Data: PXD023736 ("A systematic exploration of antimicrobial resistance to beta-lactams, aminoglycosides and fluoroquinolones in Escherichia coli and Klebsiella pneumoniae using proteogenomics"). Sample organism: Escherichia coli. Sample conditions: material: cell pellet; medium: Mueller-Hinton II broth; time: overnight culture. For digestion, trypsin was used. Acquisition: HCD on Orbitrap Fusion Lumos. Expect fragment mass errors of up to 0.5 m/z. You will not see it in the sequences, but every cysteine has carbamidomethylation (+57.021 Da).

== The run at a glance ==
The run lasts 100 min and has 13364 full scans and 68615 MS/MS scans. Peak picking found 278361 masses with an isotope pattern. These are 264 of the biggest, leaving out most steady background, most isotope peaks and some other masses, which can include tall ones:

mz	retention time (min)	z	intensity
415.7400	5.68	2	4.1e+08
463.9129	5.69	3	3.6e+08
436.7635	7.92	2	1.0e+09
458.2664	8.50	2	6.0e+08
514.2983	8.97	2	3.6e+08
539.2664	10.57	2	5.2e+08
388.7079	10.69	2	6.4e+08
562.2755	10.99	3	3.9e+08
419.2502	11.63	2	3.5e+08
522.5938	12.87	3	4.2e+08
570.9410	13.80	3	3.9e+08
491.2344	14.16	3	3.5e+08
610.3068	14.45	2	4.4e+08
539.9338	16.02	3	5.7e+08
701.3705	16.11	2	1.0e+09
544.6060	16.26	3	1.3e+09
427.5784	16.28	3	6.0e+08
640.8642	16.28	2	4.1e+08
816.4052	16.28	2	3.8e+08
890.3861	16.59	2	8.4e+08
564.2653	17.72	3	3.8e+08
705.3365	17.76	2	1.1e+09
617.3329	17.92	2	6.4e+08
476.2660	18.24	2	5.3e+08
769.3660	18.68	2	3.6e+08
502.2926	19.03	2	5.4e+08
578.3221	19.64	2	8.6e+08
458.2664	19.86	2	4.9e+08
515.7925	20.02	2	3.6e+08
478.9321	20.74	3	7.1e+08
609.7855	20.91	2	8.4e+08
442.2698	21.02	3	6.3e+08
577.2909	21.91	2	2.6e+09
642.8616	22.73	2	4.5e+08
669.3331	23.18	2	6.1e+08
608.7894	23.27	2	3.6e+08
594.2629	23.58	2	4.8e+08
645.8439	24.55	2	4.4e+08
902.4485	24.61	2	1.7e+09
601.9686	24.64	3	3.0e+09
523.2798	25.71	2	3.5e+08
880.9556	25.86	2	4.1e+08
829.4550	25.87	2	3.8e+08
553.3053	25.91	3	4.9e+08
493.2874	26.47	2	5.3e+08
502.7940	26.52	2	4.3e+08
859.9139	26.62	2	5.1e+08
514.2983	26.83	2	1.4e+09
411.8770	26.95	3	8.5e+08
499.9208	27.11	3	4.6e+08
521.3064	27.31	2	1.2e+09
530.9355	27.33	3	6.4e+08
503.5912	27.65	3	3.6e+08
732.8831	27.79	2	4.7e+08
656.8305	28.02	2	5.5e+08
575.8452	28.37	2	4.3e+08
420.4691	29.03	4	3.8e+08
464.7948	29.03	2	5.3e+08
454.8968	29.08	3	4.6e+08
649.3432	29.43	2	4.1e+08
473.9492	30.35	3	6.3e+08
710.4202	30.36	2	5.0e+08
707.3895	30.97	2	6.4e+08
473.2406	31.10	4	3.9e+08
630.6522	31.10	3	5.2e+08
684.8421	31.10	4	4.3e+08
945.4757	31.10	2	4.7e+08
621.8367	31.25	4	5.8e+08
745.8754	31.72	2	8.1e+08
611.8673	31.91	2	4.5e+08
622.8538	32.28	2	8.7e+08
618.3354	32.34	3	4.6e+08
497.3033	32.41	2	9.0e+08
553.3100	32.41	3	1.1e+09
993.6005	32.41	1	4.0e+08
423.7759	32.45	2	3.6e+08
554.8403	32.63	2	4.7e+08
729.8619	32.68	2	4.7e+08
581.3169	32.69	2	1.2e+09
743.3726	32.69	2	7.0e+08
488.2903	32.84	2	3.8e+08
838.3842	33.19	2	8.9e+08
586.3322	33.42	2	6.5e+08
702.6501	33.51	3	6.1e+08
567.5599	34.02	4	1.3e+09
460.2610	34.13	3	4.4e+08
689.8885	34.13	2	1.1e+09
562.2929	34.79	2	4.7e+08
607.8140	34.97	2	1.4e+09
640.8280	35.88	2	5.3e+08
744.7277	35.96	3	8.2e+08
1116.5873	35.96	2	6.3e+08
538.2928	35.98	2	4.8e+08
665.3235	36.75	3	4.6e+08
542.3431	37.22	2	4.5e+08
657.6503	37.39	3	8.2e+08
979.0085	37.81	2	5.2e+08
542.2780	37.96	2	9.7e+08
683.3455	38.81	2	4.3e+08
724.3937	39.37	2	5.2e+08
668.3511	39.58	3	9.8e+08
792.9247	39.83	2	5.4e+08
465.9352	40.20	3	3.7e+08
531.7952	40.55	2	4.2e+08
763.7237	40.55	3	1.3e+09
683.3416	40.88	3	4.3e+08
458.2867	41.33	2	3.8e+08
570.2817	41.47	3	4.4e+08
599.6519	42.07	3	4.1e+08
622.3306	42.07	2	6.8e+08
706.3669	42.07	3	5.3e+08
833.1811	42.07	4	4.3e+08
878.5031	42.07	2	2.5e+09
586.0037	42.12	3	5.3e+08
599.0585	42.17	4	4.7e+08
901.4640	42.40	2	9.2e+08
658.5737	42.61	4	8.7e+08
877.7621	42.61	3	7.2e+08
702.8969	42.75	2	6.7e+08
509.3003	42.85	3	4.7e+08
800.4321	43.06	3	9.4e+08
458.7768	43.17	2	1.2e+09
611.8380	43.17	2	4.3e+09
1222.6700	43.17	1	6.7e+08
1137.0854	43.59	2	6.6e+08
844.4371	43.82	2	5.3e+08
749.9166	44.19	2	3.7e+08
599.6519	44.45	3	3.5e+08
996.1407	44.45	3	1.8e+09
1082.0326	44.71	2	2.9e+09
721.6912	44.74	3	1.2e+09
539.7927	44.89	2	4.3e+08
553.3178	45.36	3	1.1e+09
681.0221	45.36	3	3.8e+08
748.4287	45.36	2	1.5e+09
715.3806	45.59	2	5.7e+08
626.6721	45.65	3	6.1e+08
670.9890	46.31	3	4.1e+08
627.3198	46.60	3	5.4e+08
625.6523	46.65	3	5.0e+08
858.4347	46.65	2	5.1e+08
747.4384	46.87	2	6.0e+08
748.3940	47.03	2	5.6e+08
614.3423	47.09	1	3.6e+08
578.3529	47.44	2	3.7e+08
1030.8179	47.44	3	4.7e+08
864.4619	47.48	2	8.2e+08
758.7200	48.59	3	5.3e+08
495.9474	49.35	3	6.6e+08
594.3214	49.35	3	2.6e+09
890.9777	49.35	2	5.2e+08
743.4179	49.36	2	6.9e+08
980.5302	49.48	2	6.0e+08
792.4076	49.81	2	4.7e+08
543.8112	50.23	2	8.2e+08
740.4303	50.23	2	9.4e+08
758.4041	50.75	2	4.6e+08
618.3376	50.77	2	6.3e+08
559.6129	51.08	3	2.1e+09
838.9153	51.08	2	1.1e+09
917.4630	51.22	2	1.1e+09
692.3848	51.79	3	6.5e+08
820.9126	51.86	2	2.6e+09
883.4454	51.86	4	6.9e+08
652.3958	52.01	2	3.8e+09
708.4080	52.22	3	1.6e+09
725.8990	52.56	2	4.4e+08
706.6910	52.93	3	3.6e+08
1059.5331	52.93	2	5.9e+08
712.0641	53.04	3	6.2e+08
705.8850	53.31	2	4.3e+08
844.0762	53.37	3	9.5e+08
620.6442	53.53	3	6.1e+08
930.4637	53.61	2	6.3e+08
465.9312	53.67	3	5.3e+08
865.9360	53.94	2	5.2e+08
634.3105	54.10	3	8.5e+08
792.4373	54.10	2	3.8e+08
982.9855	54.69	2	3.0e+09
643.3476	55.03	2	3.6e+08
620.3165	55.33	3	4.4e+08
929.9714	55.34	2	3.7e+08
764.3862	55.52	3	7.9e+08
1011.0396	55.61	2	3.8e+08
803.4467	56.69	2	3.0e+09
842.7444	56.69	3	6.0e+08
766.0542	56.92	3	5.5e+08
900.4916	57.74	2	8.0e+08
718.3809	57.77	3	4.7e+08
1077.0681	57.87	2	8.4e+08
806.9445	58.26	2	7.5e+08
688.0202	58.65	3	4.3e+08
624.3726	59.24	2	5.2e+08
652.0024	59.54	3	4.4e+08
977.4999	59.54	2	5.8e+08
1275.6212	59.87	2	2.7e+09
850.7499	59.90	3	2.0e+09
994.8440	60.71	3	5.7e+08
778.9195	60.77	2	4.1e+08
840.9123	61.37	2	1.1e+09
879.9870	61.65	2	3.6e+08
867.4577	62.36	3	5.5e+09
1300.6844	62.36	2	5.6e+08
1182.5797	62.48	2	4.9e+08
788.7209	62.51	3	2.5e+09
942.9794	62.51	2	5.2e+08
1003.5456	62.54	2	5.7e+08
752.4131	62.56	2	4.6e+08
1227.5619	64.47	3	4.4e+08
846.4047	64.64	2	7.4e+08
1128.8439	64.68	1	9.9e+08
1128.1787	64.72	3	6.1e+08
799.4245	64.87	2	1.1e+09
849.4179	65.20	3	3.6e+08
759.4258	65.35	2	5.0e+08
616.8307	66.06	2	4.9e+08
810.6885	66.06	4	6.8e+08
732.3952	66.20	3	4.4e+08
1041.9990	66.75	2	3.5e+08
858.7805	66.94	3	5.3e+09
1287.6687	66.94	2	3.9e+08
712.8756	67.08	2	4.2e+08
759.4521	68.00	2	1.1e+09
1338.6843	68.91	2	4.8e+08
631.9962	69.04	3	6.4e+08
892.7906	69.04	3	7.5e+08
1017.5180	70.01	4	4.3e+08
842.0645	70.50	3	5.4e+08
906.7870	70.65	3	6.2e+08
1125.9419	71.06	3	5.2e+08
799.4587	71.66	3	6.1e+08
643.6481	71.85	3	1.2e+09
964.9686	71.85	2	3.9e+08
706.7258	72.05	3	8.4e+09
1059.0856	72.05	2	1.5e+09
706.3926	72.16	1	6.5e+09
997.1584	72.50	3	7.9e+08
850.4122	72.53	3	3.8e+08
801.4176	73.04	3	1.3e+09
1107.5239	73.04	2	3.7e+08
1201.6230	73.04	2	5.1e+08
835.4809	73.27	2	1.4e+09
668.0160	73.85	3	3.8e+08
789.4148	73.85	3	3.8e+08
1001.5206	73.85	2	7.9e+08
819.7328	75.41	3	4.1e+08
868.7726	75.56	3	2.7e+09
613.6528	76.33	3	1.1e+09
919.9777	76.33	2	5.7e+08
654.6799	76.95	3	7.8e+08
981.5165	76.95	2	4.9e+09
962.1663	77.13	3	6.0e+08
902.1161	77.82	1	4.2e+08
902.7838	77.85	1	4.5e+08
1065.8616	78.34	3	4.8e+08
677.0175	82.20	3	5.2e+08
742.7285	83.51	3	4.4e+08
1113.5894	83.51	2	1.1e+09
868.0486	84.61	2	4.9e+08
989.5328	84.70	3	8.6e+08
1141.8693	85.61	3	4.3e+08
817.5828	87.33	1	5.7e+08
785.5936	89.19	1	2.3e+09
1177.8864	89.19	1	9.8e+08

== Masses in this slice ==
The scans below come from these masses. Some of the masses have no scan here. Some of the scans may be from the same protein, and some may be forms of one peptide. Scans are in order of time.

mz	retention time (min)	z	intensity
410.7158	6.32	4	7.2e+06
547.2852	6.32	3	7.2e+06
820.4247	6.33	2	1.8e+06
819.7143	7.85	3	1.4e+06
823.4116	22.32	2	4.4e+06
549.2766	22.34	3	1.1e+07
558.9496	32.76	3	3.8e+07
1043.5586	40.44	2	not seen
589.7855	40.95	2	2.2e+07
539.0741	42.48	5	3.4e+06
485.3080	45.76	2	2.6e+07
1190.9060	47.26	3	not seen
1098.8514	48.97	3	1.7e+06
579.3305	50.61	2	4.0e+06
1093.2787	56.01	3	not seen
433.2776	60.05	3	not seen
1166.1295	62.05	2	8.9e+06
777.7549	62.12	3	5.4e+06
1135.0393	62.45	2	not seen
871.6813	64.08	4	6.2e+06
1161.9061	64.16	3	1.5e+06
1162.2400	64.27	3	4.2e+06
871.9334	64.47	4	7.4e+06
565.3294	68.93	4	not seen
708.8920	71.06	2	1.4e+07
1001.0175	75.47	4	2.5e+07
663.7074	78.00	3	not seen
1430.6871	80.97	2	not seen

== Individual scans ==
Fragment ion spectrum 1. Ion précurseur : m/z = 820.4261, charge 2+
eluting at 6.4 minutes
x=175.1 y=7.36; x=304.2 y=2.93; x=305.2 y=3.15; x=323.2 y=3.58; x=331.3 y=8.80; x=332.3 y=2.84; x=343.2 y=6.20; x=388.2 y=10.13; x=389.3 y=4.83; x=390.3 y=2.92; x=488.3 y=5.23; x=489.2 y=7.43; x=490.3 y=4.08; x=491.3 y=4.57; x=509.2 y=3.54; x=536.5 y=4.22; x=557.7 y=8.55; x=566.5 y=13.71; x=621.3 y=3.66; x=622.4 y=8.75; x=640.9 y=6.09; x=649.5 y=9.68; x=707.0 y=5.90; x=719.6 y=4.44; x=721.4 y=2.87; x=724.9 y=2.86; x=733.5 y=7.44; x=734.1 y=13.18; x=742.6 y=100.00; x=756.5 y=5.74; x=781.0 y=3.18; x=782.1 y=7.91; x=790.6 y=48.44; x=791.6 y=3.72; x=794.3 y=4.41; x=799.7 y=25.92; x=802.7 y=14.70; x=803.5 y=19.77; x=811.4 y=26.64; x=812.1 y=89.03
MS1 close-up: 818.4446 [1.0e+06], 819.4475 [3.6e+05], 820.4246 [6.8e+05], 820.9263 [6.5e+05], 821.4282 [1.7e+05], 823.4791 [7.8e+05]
Interpreted peaks:
mz,ion
175.1,y1+
343.2,y3+
733.5,y6+
488.3,y8++
566.5,y9++
323.2,b3+
509.2,b5+
794.3,b7+
649.5,b11++
305.2,b3-H2O+
491.3,b5-H2O+
811.4,parent-H2O++
Ranking:
- NAHADREIAYRPAR | firm

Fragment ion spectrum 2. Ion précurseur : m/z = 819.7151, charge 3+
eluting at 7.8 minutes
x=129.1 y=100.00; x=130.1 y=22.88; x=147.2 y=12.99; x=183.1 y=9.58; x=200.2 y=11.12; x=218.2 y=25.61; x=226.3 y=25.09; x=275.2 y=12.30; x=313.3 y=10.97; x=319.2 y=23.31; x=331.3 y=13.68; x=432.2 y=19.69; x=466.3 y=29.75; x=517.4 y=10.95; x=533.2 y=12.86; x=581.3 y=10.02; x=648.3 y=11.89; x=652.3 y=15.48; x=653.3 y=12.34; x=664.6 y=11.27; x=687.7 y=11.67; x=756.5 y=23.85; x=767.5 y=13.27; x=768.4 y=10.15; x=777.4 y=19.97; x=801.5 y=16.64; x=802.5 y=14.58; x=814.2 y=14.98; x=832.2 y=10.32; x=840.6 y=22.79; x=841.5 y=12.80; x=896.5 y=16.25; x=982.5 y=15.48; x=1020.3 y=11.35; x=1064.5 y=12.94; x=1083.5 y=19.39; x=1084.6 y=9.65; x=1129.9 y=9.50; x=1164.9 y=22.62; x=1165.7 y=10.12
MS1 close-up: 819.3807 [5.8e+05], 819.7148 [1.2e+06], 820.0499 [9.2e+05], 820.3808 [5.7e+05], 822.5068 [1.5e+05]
Interpreted peaks:
mz,ion
147.2,y1+
218.2,y2+
331.3,y3+
801.5,y8+
1129.9,y21++
777.4,y22+++
1083.5,b10+
129.1,y1-H2O+
313.3,y3-H2O+
183.1,b2-NH3+
200.2,b2+ or y2-H2O+
1084.6,b10+ 13C
Ranking:
- KAAAGYSNCCKDSGWGQDIGLAK | good

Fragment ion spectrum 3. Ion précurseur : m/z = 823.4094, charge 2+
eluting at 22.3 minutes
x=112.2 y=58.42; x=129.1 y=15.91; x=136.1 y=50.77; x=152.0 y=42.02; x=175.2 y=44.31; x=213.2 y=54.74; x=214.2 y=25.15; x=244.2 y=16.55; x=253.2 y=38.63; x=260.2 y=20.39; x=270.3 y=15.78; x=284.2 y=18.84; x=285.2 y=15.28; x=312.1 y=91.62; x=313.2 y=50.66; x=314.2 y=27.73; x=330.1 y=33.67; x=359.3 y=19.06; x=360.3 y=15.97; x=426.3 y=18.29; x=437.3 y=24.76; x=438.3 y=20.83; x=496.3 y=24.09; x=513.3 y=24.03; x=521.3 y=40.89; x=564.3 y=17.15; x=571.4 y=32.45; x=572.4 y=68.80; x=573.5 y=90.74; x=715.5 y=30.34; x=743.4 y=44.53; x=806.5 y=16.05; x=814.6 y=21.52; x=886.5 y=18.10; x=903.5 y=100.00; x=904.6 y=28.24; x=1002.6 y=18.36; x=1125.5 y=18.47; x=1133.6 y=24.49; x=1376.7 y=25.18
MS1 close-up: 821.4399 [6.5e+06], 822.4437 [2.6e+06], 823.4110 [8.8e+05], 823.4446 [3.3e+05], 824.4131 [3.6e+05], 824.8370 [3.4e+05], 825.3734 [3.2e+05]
Interpreted peaks:
mz,ion
175.2,y1+
521.3,y5+
806.5,y8+
903.5,y9+
1002.6,y10+
1133.6,y11+
1376.7,y13+
270.3,b2+
513.3,b4+
743.4,b6+
1125.5,b10+
886.5,y9-NH3+
253.2,b2-NH3+
496.3,b4-NH3+
814.6,parent-H2O++
904.6,y9+ 13C
Ranking:
- IRNEMVPGVEGGMTR | firm

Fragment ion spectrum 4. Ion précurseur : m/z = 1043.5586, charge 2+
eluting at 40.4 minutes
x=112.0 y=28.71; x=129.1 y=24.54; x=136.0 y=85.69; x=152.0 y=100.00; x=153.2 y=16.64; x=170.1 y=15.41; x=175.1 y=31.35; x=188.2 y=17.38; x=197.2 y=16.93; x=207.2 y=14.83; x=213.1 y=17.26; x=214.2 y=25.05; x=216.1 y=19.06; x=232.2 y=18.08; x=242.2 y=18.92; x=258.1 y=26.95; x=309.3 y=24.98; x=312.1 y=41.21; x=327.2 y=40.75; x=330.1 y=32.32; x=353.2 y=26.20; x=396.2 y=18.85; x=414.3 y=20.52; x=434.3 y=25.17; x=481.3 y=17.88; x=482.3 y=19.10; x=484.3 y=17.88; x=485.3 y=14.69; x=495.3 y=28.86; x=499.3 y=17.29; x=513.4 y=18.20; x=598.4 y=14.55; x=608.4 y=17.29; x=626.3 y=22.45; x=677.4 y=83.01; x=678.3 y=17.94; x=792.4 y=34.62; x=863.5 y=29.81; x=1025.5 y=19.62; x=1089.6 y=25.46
Interpreted peaks:
mz,ion
175.1,y1+
434.3,y3+
677.4,y6+
792.4,y7+
863.5,y8+
1089.6,y10+
242.2,b2+
499.3,b4+
353.2,b3-NH3+
481.3,b4-H2O+
482.3,b4-NH3+
214.2,a2+
678.3,y6+ 13C
Ranking:
- QIQEINTGILIAN[Deamidated]GADMKR | good

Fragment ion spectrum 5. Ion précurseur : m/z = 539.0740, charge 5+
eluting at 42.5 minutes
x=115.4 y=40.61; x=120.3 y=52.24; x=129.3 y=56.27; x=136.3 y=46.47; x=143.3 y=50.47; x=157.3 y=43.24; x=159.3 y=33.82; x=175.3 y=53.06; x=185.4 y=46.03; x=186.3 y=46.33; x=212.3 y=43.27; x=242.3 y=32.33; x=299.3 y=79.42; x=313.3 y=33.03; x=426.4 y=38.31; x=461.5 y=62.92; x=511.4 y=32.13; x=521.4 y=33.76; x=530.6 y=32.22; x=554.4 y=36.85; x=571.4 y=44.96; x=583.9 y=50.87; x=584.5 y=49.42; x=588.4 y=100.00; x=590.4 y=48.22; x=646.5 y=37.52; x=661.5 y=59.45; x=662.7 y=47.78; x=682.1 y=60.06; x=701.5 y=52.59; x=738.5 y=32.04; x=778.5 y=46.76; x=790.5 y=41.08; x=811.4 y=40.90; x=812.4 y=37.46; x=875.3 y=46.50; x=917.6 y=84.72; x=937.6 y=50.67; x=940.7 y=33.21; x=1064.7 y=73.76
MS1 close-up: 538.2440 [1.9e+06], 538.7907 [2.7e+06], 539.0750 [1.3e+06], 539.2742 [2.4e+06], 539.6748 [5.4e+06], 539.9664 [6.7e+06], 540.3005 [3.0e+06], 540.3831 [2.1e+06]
Interpreted peaks:
mz,ion
175.3,y1+
461.5,y4+
590.4,y5+
661.5,y6+
790.5,y7+
937.6,y8+
940.7,y15++
242.3,b3+
157.3,y1-H2O+
120.3,imm F
159.3,imm W
Ranking:
- AGLPNSSNALQQWHHLFEAEGTKR | good

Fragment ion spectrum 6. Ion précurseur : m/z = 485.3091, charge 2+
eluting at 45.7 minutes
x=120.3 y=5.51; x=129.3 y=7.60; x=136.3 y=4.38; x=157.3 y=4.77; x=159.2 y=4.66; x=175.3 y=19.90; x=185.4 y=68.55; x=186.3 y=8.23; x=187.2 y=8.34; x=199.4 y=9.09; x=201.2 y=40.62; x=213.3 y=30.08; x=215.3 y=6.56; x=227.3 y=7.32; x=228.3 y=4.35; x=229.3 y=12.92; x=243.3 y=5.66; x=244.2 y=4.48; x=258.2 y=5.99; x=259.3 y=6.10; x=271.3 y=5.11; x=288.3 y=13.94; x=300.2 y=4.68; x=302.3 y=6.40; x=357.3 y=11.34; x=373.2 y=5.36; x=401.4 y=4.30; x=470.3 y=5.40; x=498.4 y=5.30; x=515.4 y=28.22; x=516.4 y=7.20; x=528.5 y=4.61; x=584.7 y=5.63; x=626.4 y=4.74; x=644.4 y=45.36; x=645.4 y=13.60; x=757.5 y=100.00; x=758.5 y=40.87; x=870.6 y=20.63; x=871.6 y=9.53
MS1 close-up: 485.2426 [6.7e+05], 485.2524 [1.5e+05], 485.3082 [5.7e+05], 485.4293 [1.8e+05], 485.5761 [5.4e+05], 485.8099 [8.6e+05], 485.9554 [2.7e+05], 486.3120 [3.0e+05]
Interpreted peaks:
mz,ion
175.3,y1+
288.3,y2+
401.4,y3+
515.4,y4+
258.2,y4++
644.4,y5+
757.5,y6+
870.6,y7+
213.3,b2+
157.3,y1-H2O+
271.3,y2-NH3+
498.4,y4-NH3+
626.4,y5-H2O+
185.4,a2+
516.4,y4+ 13C
645.4,y5+ 13C
758.5,y6+ 13C
871.6,y7+ 13C
Ranking:
- VLLENLLR | firm

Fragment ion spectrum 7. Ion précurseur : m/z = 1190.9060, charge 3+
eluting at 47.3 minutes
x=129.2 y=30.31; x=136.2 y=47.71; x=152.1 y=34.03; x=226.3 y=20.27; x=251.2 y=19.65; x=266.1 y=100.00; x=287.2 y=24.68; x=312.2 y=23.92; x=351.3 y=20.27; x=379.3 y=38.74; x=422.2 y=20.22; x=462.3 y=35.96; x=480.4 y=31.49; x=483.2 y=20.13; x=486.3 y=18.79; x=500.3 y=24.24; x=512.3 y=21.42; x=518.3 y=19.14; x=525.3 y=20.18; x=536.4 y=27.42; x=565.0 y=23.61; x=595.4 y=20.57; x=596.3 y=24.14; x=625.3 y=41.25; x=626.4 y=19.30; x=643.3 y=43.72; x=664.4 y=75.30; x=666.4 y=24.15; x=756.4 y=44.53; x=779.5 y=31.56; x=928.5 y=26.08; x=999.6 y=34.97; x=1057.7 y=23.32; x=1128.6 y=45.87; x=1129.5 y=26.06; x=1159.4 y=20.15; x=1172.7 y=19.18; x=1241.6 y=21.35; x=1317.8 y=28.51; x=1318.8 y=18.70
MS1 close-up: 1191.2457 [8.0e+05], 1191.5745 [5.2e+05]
Interpreted peaks:
mz,ion
422.2,y3+
536.4,y4+
664.4,y6+
779.5,y7+
1317.8,y11+
129.2,b2+
266.1,b3+
379.3,b4+
480.4,b5+
643.3,b6+
756.4,b7+
928.5,b9+
999.6,b10+
500.3,b10++
1128.6,b11+
565.0,b11++
1241.6,b12+
518.3,y4-H2O+
462.3,b5-H2O+
625.3,b6-H2O+
351.3,a4+
136.2,imm Y
626.4,b6-H2O+ 13C
1129.5,b11+ 13C
1318.8,y11+ 13C
Ranking:
- AGHLTYLGDAEIGDNVNIGAGTITCNYDGANKFK with an M+1 precursor | fair

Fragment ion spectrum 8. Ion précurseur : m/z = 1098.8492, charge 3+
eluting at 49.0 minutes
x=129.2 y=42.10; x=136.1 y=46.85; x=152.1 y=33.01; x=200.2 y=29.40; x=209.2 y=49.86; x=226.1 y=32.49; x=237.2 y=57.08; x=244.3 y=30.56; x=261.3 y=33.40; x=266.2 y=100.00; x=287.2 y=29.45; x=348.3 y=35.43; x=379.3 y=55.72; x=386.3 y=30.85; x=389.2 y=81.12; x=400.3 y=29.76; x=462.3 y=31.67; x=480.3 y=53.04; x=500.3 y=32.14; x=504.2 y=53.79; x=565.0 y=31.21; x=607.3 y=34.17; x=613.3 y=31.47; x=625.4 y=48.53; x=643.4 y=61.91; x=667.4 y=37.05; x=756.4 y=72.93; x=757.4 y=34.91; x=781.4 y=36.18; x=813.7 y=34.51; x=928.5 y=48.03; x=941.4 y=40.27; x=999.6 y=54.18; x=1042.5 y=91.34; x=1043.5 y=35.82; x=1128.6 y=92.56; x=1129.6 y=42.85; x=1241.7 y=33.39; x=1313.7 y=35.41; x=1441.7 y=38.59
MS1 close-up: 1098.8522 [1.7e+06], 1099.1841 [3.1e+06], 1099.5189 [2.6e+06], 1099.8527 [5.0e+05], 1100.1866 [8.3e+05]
Interpreted peaks:
mz,ion
261.3,y2+
389.2,y4+
504.2,y5+
667.4,y6+
781.4,y7+
941.4,y8+
1042.5,y9+
1313.7,y12+
1441.7,y14+
266.2,b3+
379.3,b4+
480.3,b5+
643.4,b6+
756.4,b7+
928.5,b9+
999.6,b10+
500.3,b10++
1128.6,b11+
565.0,b11++
462.3,b5-H2O+
129.2,b2+ or y1-H2O+
1241.7,b12+ or y24++
136.1,imm Y
757.4,b7+ 13C
1043.5,y9+ 13C
1129.6,b11+ 13C
Ranking:
- AGHLTYLGDAEIGDNVNIGAGTITCNYDGANK | firm

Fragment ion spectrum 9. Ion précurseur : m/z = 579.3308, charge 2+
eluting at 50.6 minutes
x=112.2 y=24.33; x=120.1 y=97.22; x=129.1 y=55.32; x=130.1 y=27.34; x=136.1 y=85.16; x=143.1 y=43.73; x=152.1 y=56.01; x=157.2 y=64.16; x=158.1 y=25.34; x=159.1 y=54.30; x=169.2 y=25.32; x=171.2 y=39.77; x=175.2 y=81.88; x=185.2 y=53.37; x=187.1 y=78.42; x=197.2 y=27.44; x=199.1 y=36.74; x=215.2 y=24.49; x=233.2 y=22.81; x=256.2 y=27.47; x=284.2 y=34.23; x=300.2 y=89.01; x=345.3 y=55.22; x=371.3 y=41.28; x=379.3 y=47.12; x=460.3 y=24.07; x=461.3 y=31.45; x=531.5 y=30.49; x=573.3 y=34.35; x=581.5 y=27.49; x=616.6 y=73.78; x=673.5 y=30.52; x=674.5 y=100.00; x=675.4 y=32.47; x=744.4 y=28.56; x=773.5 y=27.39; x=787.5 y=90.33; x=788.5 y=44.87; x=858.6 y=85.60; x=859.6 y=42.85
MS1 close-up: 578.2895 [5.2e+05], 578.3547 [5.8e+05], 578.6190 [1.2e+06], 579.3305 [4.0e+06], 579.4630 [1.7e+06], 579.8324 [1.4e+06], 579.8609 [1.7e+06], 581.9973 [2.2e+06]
Interpreted peaks:
mz,ion
175.2,y1+
345.3,y3+
460.3,y4+
573.3,y5+
674.5,y6+
787.5,y7+
858.6,y8+
187.1,b2+
300.2,b3+
371.3,b4+
157.2,y1-H2O+
256.2,y2-H2O+
169.2,b2-H2O+
159.1,a2+
675.4,y6+ 13C
788.5,y7+ 13C
859.6,y8+ 13C
Ranking:
- DALALTLDAVR | firm

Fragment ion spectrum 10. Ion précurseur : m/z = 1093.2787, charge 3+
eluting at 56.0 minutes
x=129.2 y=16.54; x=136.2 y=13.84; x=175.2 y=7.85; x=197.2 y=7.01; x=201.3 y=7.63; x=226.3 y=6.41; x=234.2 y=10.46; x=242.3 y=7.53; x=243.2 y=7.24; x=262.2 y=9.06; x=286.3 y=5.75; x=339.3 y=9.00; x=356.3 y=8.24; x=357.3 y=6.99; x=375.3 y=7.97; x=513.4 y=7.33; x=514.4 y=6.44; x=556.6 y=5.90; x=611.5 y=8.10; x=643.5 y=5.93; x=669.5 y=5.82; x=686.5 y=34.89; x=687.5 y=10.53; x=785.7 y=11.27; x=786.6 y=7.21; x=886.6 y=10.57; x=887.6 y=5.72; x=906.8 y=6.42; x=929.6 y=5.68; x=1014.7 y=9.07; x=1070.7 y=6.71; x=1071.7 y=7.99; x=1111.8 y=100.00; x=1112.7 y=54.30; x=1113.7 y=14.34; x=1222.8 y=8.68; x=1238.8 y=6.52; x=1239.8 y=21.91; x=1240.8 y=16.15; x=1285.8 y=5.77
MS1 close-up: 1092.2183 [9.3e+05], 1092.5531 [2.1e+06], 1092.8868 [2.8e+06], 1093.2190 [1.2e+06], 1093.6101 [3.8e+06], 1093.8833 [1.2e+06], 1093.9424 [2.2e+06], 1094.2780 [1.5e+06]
Interpreted peaks:
mz,ion
175.2,y1+
686.5,y6+
785.7,y7+
886.6,y8+
1014.7,y10+
1111.8,y11+
556.6,y11++
1239.8,y12+
513.4,b5+
929.6,b9+
1285.8,b12+
906.8,b17++
669.5,y6-NH3+
1222.8,y12-NH3+
687.5,y6+ 13C
786.6,y7+ 13C
887.6,y8+ 13C
1112.7,y11+ 13C
1240.8,y12+ 13C
Ranking:
- KTLGLTGEEKIDIGDLQNLQPGATVPVTLTR | good

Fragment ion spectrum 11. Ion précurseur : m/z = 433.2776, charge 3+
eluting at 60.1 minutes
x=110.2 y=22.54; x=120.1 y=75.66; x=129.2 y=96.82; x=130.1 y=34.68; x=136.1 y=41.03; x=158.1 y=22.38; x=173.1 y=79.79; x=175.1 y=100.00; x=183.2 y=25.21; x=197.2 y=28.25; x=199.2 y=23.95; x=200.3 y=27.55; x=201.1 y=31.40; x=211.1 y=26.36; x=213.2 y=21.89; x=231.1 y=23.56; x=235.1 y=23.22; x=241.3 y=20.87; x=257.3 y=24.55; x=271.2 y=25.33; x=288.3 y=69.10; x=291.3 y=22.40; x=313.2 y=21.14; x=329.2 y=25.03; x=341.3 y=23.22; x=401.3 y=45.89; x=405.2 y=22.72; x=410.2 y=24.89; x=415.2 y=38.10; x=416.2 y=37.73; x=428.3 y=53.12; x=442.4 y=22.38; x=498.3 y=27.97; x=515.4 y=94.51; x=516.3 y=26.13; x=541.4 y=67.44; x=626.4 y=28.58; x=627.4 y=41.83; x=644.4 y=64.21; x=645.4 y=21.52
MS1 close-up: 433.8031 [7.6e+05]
Against scan 6, this peptide measures about 328.21 Da heavier. Shared peaks include that scan's y1+, y2+, y3+, y4+ and y5+. Shifted by that mass: scan 6's b2+ to 541.4 (b5+ here).
Interpreted peaks:
mz,ion
175.1,y1+
288.3,y2+
401.3,y3+
515.4,y4+
644.4,y5+
201.1,b2+
329.2,b3+
428.3,b4+
541.4,b5+
158.1,y1-NH3+
498.3,y4-NH3+
626.4,y5-H2O+
183.2,b2-H2O+
410.2,b4-H2O+
173.1,a2+
271.2,b5++ or y2-NH3+
516.3,y4+ 13C
645.4,y5+ 13C
Ranking:
- SLKVLLENLLR | firm

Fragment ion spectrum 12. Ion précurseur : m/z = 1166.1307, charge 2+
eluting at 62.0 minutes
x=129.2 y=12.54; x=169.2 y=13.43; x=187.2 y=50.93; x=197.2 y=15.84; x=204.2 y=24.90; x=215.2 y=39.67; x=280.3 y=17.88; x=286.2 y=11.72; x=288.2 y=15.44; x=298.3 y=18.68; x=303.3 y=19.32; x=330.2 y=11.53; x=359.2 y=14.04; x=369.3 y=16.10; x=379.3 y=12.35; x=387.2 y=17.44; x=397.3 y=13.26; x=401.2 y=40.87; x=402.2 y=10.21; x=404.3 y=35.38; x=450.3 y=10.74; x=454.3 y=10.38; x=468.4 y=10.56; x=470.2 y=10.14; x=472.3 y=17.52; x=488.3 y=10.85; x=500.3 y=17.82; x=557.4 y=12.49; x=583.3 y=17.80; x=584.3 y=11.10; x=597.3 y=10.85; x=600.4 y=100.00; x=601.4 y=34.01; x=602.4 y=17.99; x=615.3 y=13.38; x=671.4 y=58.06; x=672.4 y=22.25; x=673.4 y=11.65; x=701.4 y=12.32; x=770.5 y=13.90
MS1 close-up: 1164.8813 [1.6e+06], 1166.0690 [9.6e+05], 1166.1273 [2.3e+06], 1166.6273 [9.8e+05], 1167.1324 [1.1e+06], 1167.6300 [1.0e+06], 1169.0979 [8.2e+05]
Interpreted peaks:
mz,ion
204.2,y2+
303.3,y3+
404.3,y4+
600.4,y6+
671.4,y7+
770.5,y8+
215.2,b2+
500.3,b5+
615.3,b6+
129.2,y1-H2O+
286.2,y3-NH3+
197.2,b2-H2O+
597.3,b6-H2O+
187.2,a2+
472.3,a5+
601.4,y6+ 13C
672.4,y7+ 13C
Ranking:
- TIIGDDVFVGSDTQLVAPVTVGK | good

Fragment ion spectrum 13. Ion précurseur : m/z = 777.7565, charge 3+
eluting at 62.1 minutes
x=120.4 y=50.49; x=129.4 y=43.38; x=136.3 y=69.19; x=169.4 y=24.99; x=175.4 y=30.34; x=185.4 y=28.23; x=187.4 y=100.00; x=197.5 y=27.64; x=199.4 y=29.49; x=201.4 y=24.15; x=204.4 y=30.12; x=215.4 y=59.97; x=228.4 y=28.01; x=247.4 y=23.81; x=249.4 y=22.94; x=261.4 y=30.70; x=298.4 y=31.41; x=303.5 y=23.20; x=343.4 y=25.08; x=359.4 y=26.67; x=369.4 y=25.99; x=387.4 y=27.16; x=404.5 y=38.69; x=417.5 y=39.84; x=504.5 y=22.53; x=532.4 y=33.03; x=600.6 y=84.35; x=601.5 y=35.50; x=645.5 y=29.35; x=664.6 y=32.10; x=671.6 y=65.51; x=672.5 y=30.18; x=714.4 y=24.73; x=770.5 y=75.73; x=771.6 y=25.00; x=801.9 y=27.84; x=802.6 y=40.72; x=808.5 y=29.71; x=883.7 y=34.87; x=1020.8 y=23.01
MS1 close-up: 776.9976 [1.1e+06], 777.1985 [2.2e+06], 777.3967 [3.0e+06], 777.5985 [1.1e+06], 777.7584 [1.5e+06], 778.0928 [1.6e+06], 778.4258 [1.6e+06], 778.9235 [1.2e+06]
Same neutral mass as scan 12, in a different charge state and at about the same time. The peaks in common include scan 12's b2+, y2+, y3+, y4+, y6+, y7+ and y8+.
Interpreted peaks:
mz,ion
204.4,y2+
303.5,y3+
404.5,y4+
600.6,y6+
671.6,y7+
770.5,y8+
883.7,y9+
215.4,b2+
714.4,b7+
387.4,y4-NH3+
120.4,imm F
601.5,y6+ 13C
672.5,y7+ 13C
771.6,y8+ 13C
Ranking:
- TIIGDDVFVGSDTQLVAPVTVGK | good

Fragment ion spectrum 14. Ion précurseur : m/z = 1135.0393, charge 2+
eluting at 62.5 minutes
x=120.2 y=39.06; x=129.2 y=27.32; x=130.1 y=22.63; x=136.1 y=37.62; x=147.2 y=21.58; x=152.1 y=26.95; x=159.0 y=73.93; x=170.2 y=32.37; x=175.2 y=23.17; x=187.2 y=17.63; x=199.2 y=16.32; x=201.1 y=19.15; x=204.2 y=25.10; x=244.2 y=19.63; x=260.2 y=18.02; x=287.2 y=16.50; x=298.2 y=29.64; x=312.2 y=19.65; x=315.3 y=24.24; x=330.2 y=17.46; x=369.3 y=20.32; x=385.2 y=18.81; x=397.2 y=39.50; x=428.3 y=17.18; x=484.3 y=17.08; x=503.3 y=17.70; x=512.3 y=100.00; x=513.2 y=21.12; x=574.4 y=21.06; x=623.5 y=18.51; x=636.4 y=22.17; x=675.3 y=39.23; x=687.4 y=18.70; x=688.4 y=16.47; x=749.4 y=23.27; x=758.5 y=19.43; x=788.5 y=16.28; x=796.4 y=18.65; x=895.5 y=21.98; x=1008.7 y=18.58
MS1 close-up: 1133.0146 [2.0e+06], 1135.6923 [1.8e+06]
Interpreted peaks:
mz,ion
147.2,y1+
260.2,y2+
503.3,y4+
574.4,y5+
687.4,y6+
758.5,y7+
895.5,y8+
1008.7,y9+
315.3,b2+
129.2,y1-H2O+
428.3,y3-H2O+
298.2,b2-NH3+
287.2,a2+
Ranking:
- WQDGNSVTEEDIHALAGWLK | good

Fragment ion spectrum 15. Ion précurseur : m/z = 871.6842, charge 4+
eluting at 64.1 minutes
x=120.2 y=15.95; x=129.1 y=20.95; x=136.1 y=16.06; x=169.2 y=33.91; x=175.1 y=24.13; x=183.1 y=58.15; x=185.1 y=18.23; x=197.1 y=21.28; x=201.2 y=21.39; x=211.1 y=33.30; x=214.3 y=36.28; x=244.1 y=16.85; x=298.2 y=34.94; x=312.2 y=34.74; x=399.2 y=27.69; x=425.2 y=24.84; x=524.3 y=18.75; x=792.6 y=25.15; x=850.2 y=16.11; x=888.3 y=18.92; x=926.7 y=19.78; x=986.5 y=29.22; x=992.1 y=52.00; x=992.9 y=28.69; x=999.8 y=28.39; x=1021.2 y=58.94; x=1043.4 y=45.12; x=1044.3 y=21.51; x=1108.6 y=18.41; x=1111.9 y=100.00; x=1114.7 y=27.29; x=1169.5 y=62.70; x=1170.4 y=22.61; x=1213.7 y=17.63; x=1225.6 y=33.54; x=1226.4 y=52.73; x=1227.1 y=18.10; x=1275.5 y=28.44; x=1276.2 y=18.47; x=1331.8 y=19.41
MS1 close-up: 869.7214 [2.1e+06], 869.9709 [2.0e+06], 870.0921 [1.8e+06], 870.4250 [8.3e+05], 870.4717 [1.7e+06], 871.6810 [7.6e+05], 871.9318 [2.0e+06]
Interpreted peaks:
mz,ion
175.1,y1+
1108.6,y9+
792.6,y13++
999.8,y17++
1043.4,y18++
1111.9,y19++
1169.5,y20++
1225.6,y21++
1275.5,y22++
1331.8,y23++
888.3,y23+++
926.7,y24+++
992.1,y26+++
1021.2,y27+++
214.3,b2+
197.1,b2-NH3+
120.2,imm F
Ranking:
- VNPLSPVDLVIDHSVTVDRFGDDEAFEENVR | firm

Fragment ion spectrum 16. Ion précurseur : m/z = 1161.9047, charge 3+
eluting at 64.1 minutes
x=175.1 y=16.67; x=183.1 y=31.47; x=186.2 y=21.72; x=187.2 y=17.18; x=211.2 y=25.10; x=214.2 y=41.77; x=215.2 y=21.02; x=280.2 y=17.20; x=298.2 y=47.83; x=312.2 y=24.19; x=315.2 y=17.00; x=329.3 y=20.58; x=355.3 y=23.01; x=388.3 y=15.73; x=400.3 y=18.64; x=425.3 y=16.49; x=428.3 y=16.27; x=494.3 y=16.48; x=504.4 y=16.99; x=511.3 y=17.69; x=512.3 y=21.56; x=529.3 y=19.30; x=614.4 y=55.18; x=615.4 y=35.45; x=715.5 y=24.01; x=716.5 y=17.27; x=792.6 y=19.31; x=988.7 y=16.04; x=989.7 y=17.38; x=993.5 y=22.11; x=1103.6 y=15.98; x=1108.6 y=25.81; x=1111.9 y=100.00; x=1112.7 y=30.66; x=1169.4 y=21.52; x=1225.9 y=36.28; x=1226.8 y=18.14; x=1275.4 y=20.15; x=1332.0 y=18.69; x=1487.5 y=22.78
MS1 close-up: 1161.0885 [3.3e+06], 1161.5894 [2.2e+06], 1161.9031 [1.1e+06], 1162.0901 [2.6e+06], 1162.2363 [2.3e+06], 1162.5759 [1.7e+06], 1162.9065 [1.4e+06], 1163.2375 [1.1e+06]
Same neutral mass as scan 15, at another charge and at about the same time. Recurring here: that scan's y1+, y9+, y13++, y19++, y20++, y21++, y22++ and y23++.
Interpreted peaks:
mz,ion
175.1,y1+
388.3,y3+
993.5,y8+
1108.6,y9+
792.6,y13++
1111.9,y19++
1169.4,y20++
1225.9,y21++
1275.4,y22++
1332.0,y23++
1487.5,y26++
214.2,b2+
511.3,b5+
494.3,b5-NH3+
186.2,a2+
Ranking:
- VNPLSPVDLVIDHSVTVDRFGDDEAFEENVR | good

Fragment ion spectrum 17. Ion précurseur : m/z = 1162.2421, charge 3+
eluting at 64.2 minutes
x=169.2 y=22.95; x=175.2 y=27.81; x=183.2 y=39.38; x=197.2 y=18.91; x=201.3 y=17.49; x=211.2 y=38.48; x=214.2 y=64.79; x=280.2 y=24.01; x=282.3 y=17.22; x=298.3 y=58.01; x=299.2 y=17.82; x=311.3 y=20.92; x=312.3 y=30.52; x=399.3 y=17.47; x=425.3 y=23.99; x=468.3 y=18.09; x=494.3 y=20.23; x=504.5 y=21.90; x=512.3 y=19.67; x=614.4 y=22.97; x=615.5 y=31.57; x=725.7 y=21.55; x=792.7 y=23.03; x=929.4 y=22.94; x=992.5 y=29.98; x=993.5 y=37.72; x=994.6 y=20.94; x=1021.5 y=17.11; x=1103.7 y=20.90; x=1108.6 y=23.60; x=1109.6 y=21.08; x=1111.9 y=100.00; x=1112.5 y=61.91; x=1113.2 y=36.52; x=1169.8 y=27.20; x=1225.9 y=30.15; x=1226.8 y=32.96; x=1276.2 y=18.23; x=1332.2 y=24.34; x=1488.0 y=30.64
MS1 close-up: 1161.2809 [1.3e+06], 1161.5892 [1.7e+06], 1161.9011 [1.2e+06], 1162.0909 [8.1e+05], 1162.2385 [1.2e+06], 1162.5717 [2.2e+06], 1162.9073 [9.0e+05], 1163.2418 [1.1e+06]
Interpreted peaks:
mz,ion
175.2,y1+
993.5,y8+
1108.6,y9+
792.7,y13++
1111.9,y19++
1225.9,y21++
214.2,b2+
311.3,b3+
197.2,b2-NH3+
494.3,b5-NH3+
994.6,y8+ 13C
Ranking:
- VNPLSPVDLVIDHSVTVDRFGDDEAFEENVR with an M+1 precursor | speculative
- VNPLSPVDLVIDHSVTVDRFGDDEAFEEN[Deamidated]VR | speculative

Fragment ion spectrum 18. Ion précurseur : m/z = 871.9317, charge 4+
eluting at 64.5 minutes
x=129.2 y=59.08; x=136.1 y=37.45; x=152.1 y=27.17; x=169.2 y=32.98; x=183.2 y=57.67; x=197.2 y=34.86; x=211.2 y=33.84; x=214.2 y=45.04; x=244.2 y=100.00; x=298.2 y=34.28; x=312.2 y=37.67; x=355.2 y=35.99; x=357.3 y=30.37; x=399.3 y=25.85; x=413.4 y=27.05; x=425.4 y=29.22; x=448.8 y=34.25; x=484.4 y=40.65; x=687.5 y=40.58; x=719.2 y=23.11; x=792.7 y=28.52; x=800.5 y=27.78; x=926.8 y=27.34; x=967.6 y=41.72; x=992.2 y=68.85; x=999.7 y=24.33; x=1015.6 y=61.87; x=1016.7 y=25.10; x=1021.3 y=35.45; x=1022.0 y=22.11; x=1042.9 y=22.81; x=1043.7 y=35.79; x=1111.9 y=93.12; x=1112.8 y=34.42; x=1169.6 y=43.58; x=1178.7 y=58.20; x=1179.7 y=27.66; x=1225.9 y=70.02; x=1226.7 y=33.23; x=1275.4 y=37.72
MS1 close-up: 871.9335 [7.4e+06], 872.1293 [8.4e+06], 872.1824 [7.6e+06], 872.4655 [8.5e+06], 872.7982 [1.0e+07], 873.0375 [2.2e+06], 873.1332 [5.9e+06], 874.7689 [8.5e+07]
Interpreted peaks:
mz,ion
999.7,y17++
1042.9,y18++
1111.9,y19++
1225.9,y21++
1275.4,y22++
926.8,y24+++
992.2,y26+++
214.2,b2+
792.7,y13++ or b22+++
Ranking:
- VNPLSPVDLVIDHSVTVDRFGDDEAFEENVR with an M+1 precursor | speculative
- VNPLSPVDLVIDHSVTVDRFGDDEAFEEN[Deamidated]VR | speculative

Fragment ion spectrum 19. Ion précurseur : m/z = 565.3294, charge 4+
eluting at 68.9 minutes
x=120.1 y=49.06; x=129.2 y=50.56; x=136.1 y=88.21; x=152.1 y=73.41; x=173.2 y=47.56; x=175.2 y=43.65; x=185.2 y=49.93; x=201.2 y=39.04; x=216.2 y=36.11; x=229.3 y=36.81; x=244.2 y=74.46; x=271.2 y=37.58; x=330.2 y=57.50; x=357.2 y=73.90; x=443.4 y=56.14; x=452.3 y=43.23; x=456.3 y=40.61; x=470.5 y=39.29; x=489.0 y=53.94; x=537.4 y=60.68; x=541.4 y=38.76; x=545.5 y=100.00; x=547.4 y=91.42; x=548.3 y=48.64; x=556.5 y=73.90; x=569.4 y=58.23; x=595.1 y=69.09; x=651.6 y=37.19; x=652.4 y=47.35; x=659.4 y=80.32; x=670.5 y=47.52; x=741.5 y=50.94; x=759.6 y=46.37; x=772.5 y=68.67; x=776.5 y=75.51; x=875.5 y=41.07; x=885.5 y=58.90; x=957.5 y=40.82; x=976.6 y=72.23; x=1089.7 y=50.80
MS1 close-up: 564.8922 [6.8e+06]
Interpreted peaks:
mz,ion
547.4,y4+
776.5,y6+
875.5,y7+
976.6,y8+
489.0,y8++
1089.7,y9+
545.5,y9++
595.1,y10++
651.6,y11++
759.6,y13++
456.3,b4+
569.4,b5+
670.5,b6+
741.5,b7+
957.5,b9+
129.2,y1-H2O+
652.4,b6-H2O+
Ranking:
- LREGITATDLVLTVTQMLRK | firm

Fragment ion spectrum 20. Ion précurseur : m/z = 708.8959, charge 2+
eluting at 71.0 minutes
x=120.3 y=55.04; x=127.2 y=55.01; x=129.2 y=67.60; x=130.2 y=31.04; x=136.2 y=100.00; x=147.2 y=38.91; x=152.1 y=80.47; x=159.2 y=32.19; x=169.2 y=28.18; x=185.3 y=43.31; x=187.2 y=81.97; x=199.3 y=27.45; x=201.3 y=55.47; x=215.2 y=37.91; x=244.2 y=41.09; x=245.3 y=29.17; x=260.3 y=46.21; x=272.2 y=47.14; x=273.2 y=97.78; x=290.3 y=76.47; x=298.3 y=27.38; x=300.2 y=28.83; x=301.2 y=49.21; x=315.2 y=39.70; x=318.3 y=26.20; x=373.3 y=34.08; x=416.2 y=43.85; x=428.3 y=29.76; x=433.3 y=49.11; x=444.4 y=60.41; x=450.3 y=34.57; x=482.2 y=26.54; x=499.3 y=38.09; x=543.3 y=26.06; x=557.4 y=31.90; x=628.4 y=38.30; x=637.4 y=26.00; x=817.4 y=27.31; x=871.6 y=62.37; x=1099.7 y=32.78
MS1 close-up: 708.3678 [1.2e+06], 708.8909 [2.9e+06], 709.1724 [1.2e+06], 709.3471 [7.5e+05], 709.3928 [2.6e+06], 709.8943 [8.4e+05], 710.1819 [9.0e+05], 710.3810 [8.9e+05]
Interpreted peaks:
mz,ion
433.3,y4+
444.4,b4+
871.6,b9+
199.3,b2-NH3+
Ranking:
- KSDLTVGAVLSGNR | good

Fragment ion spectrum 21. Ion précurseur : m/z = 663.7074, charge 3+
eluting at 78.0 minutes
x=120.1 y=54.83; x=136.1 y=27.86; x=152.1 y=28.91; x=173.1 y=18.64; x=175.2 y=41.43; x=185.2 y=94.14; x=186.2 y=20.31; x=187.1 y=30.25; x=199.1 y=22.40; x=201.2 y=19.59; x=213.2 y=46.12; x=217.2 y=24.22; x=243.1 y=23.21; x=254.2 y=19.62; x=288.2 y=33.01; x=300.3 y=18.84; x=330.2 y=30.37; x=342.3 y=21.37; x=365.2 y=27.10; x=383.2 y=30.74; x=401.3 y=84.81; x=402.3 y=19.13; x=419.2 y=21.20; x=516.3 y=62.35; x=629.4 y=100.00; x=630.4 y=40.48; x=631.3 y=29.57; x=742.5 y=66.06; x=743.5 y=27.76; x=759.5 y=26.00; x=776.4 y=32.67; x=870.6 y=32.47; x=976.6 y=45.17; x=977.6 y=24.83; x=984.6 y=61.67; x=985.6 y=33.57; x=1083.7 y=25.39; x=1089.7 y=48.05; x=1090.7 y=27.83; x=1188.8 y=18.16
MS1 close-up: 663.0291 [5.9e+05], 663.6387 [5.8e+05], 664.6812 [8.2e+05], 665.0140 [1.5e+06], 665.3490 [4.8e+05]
Compared with scan 19, this peptide measures about 269.19 Da lighter. Recurring here: that scan's y6+, y8+, y9+ and y13++. Moved by the same mass: scan 19's b4+ to 187.1 (b2+ here), b5+ to 300.3 (b3+ here), b6+ to 401.3 (b4+ here).
Interpreted peaks:
mz,ion
152.1,y2++
776.4,y6+
976.6,y8+
1089.7,y9+
1188.8,y10+
759.5,y13++
187.1,b2+
300.3,b3+
401.3,b4+
201.2,b4++
383.2,b4-H2O+
402.3,b4+ 13C
977.6,y8+ 13C
1090.7,y9+ 13C
Ranking:
- EGITATDLVLTVTQMLRK | firm

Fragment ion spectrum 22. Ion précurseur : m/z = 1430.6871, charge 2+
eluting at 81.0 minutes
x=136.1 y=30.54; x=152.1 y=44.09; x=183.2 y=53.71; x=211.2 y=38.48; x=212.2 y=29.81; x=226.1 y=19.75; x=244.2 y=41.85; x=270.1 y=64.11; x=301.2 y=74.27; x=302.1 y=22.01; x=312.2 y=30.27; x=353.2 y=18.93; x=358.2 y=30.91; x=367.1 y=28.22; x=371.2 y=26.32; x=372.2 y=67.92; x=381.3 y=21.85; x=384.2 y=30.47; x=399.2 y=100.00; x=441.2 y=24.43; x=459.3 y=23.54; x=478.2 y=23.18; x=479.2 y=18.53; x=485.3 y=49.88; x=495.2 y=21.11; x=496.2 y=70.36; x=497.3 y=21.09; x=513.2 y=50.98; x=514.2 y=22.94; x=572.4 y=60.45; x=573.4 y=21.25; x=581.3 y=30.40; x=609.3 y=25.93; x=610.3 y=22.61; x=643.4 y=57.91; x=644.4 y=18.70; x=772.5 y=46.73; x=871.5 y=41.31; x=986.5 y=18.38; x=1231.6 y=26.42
Interpreted peaks:
mz,ion
244.2,y2+
301.2,y3+
372.2,y4+
485.3,y5+
572.4,y6+
643.4,y7+
772.5,y8+
871.5,y9+
986.5,y10+
1231.6,y12+
212.2,b2+
384.2,b4+
513.2,b5+
610.3,b6+
226.1,y2-H2O+
367.1,b4-NH3+
495.2,b5-H2O+
496.2,b5-NH3+
497.3,b5-NH3+ 13C
514.2,b5+ 13C
573.4,y6+ 13C
644.4,y7+ 13C
Ranking:
- NPGDEPIFTSTLELDMNDVEASLAGPK | firm

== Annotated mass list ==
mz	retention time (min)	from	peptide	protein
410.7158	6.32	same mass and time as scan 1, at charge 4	NAHADREIAYRPAR	acnA
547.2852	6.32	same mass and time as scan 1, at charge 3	NAHADREIAYRPAR	acnA
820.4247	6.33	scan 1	NAHADREIAYRPAR	acnA
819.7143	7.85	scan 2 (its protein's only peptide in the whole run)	KAAAGYSNCCKDSGWGQDIGLAK	traN (rests on one peptide)
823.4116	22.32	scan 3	IRNEMVPGVEGGMTR	acnA
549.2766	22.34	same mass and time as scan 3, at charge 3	IRNEMVPGVEGGMTR	acnA
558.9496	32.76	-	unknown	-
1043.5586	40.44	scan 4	QIQEINTGILIAN[Deamidated]GADMKR	glmU
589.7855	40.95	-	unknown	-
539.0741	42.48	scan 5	AGLPNSSNALQQWHHLFEAEGTKR	sufD
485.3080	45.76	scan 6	VLLENLLR	acnA
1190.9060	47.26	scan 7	AGHLTYLGDAEIGDNVNIGAGTITCNYDGANKFK with an M+1 precursor (uncertain)	glmU, if the peptide is right
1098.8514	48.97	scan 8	AGHLTYLGDAEIGDNVNIGAGTITCNYDGANK	glmU
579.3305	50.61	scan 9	DALALTLDAVR	a variant or close relative of sufD
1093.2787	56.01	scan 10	KTLGLTGEEKIDIGDLQNLQPGATVPVTLTR	acnA
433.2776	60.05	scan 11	SLKVLLENLLR	acnA
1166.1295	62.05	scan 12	TIIGDDVFVGSDTQLVAPVTVGK	glmU
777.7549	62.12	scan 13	TIIGDDVFVGSDTQLVAPVTVGK	glmU
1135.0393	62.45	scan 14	WQDGNSVTEEDIHALAGWLK	acnA
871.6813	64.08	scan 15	VNPLSPVDLVIDHSVTVDRFGDDEAFEENVR	acnA
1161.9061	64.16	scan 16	VNPLSPVDLVIDHSVTVDRFGDDEAFEENVR	acnA
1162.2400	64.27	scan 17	VNPLSPVDLVIDHSVTVDRFGDDEAFEENVR with an M+1 precursor (only a guess)	acnA, if the peptide is right
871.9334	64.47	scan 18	VNPLSPVDLVIDHSVTVDRFGDDEAFEENVR with an M+1 precursor (only a guess)	acnA, if the peptide is right
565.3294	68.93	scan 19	LREGITATDLVLTVTQMLRK	acnA
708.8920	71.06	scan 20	KSDLTVGAVLSGNR	acnA
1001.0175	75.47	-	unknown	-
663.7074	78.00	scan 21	EGITATDLVLTVTQMLRK	acnA
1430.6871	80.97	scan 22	NPGDEPIFTSTLELDMNDVEASLAGPK	acnA

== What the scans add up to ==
- Scans 1, 3, 6, 10, 11, 14, 15, 16, 19, 20, 21 and 22: 11 peptides of Aconitate hydratase A (acnA, P25516). These scans cover residues 41-85, 117-147, 258-277, 352-378, 521-534, 726-740 and 823-853 of its 891 residues. Scans 17 and 18 may belong here too.
- Scans 4, 8, 12 and 13: 3 peptides of Bifunctional protein GlmU (glmU, P0ACC8). These scans cover residues 164-182, 361-392 and 395-417 of its 456 residues. Scan 7 may belong here too.
- Scans 5 and 9: 2 peptides of Iron-sulfur cluster assembly protein SufD (sufD, P77689) or of its close relatives.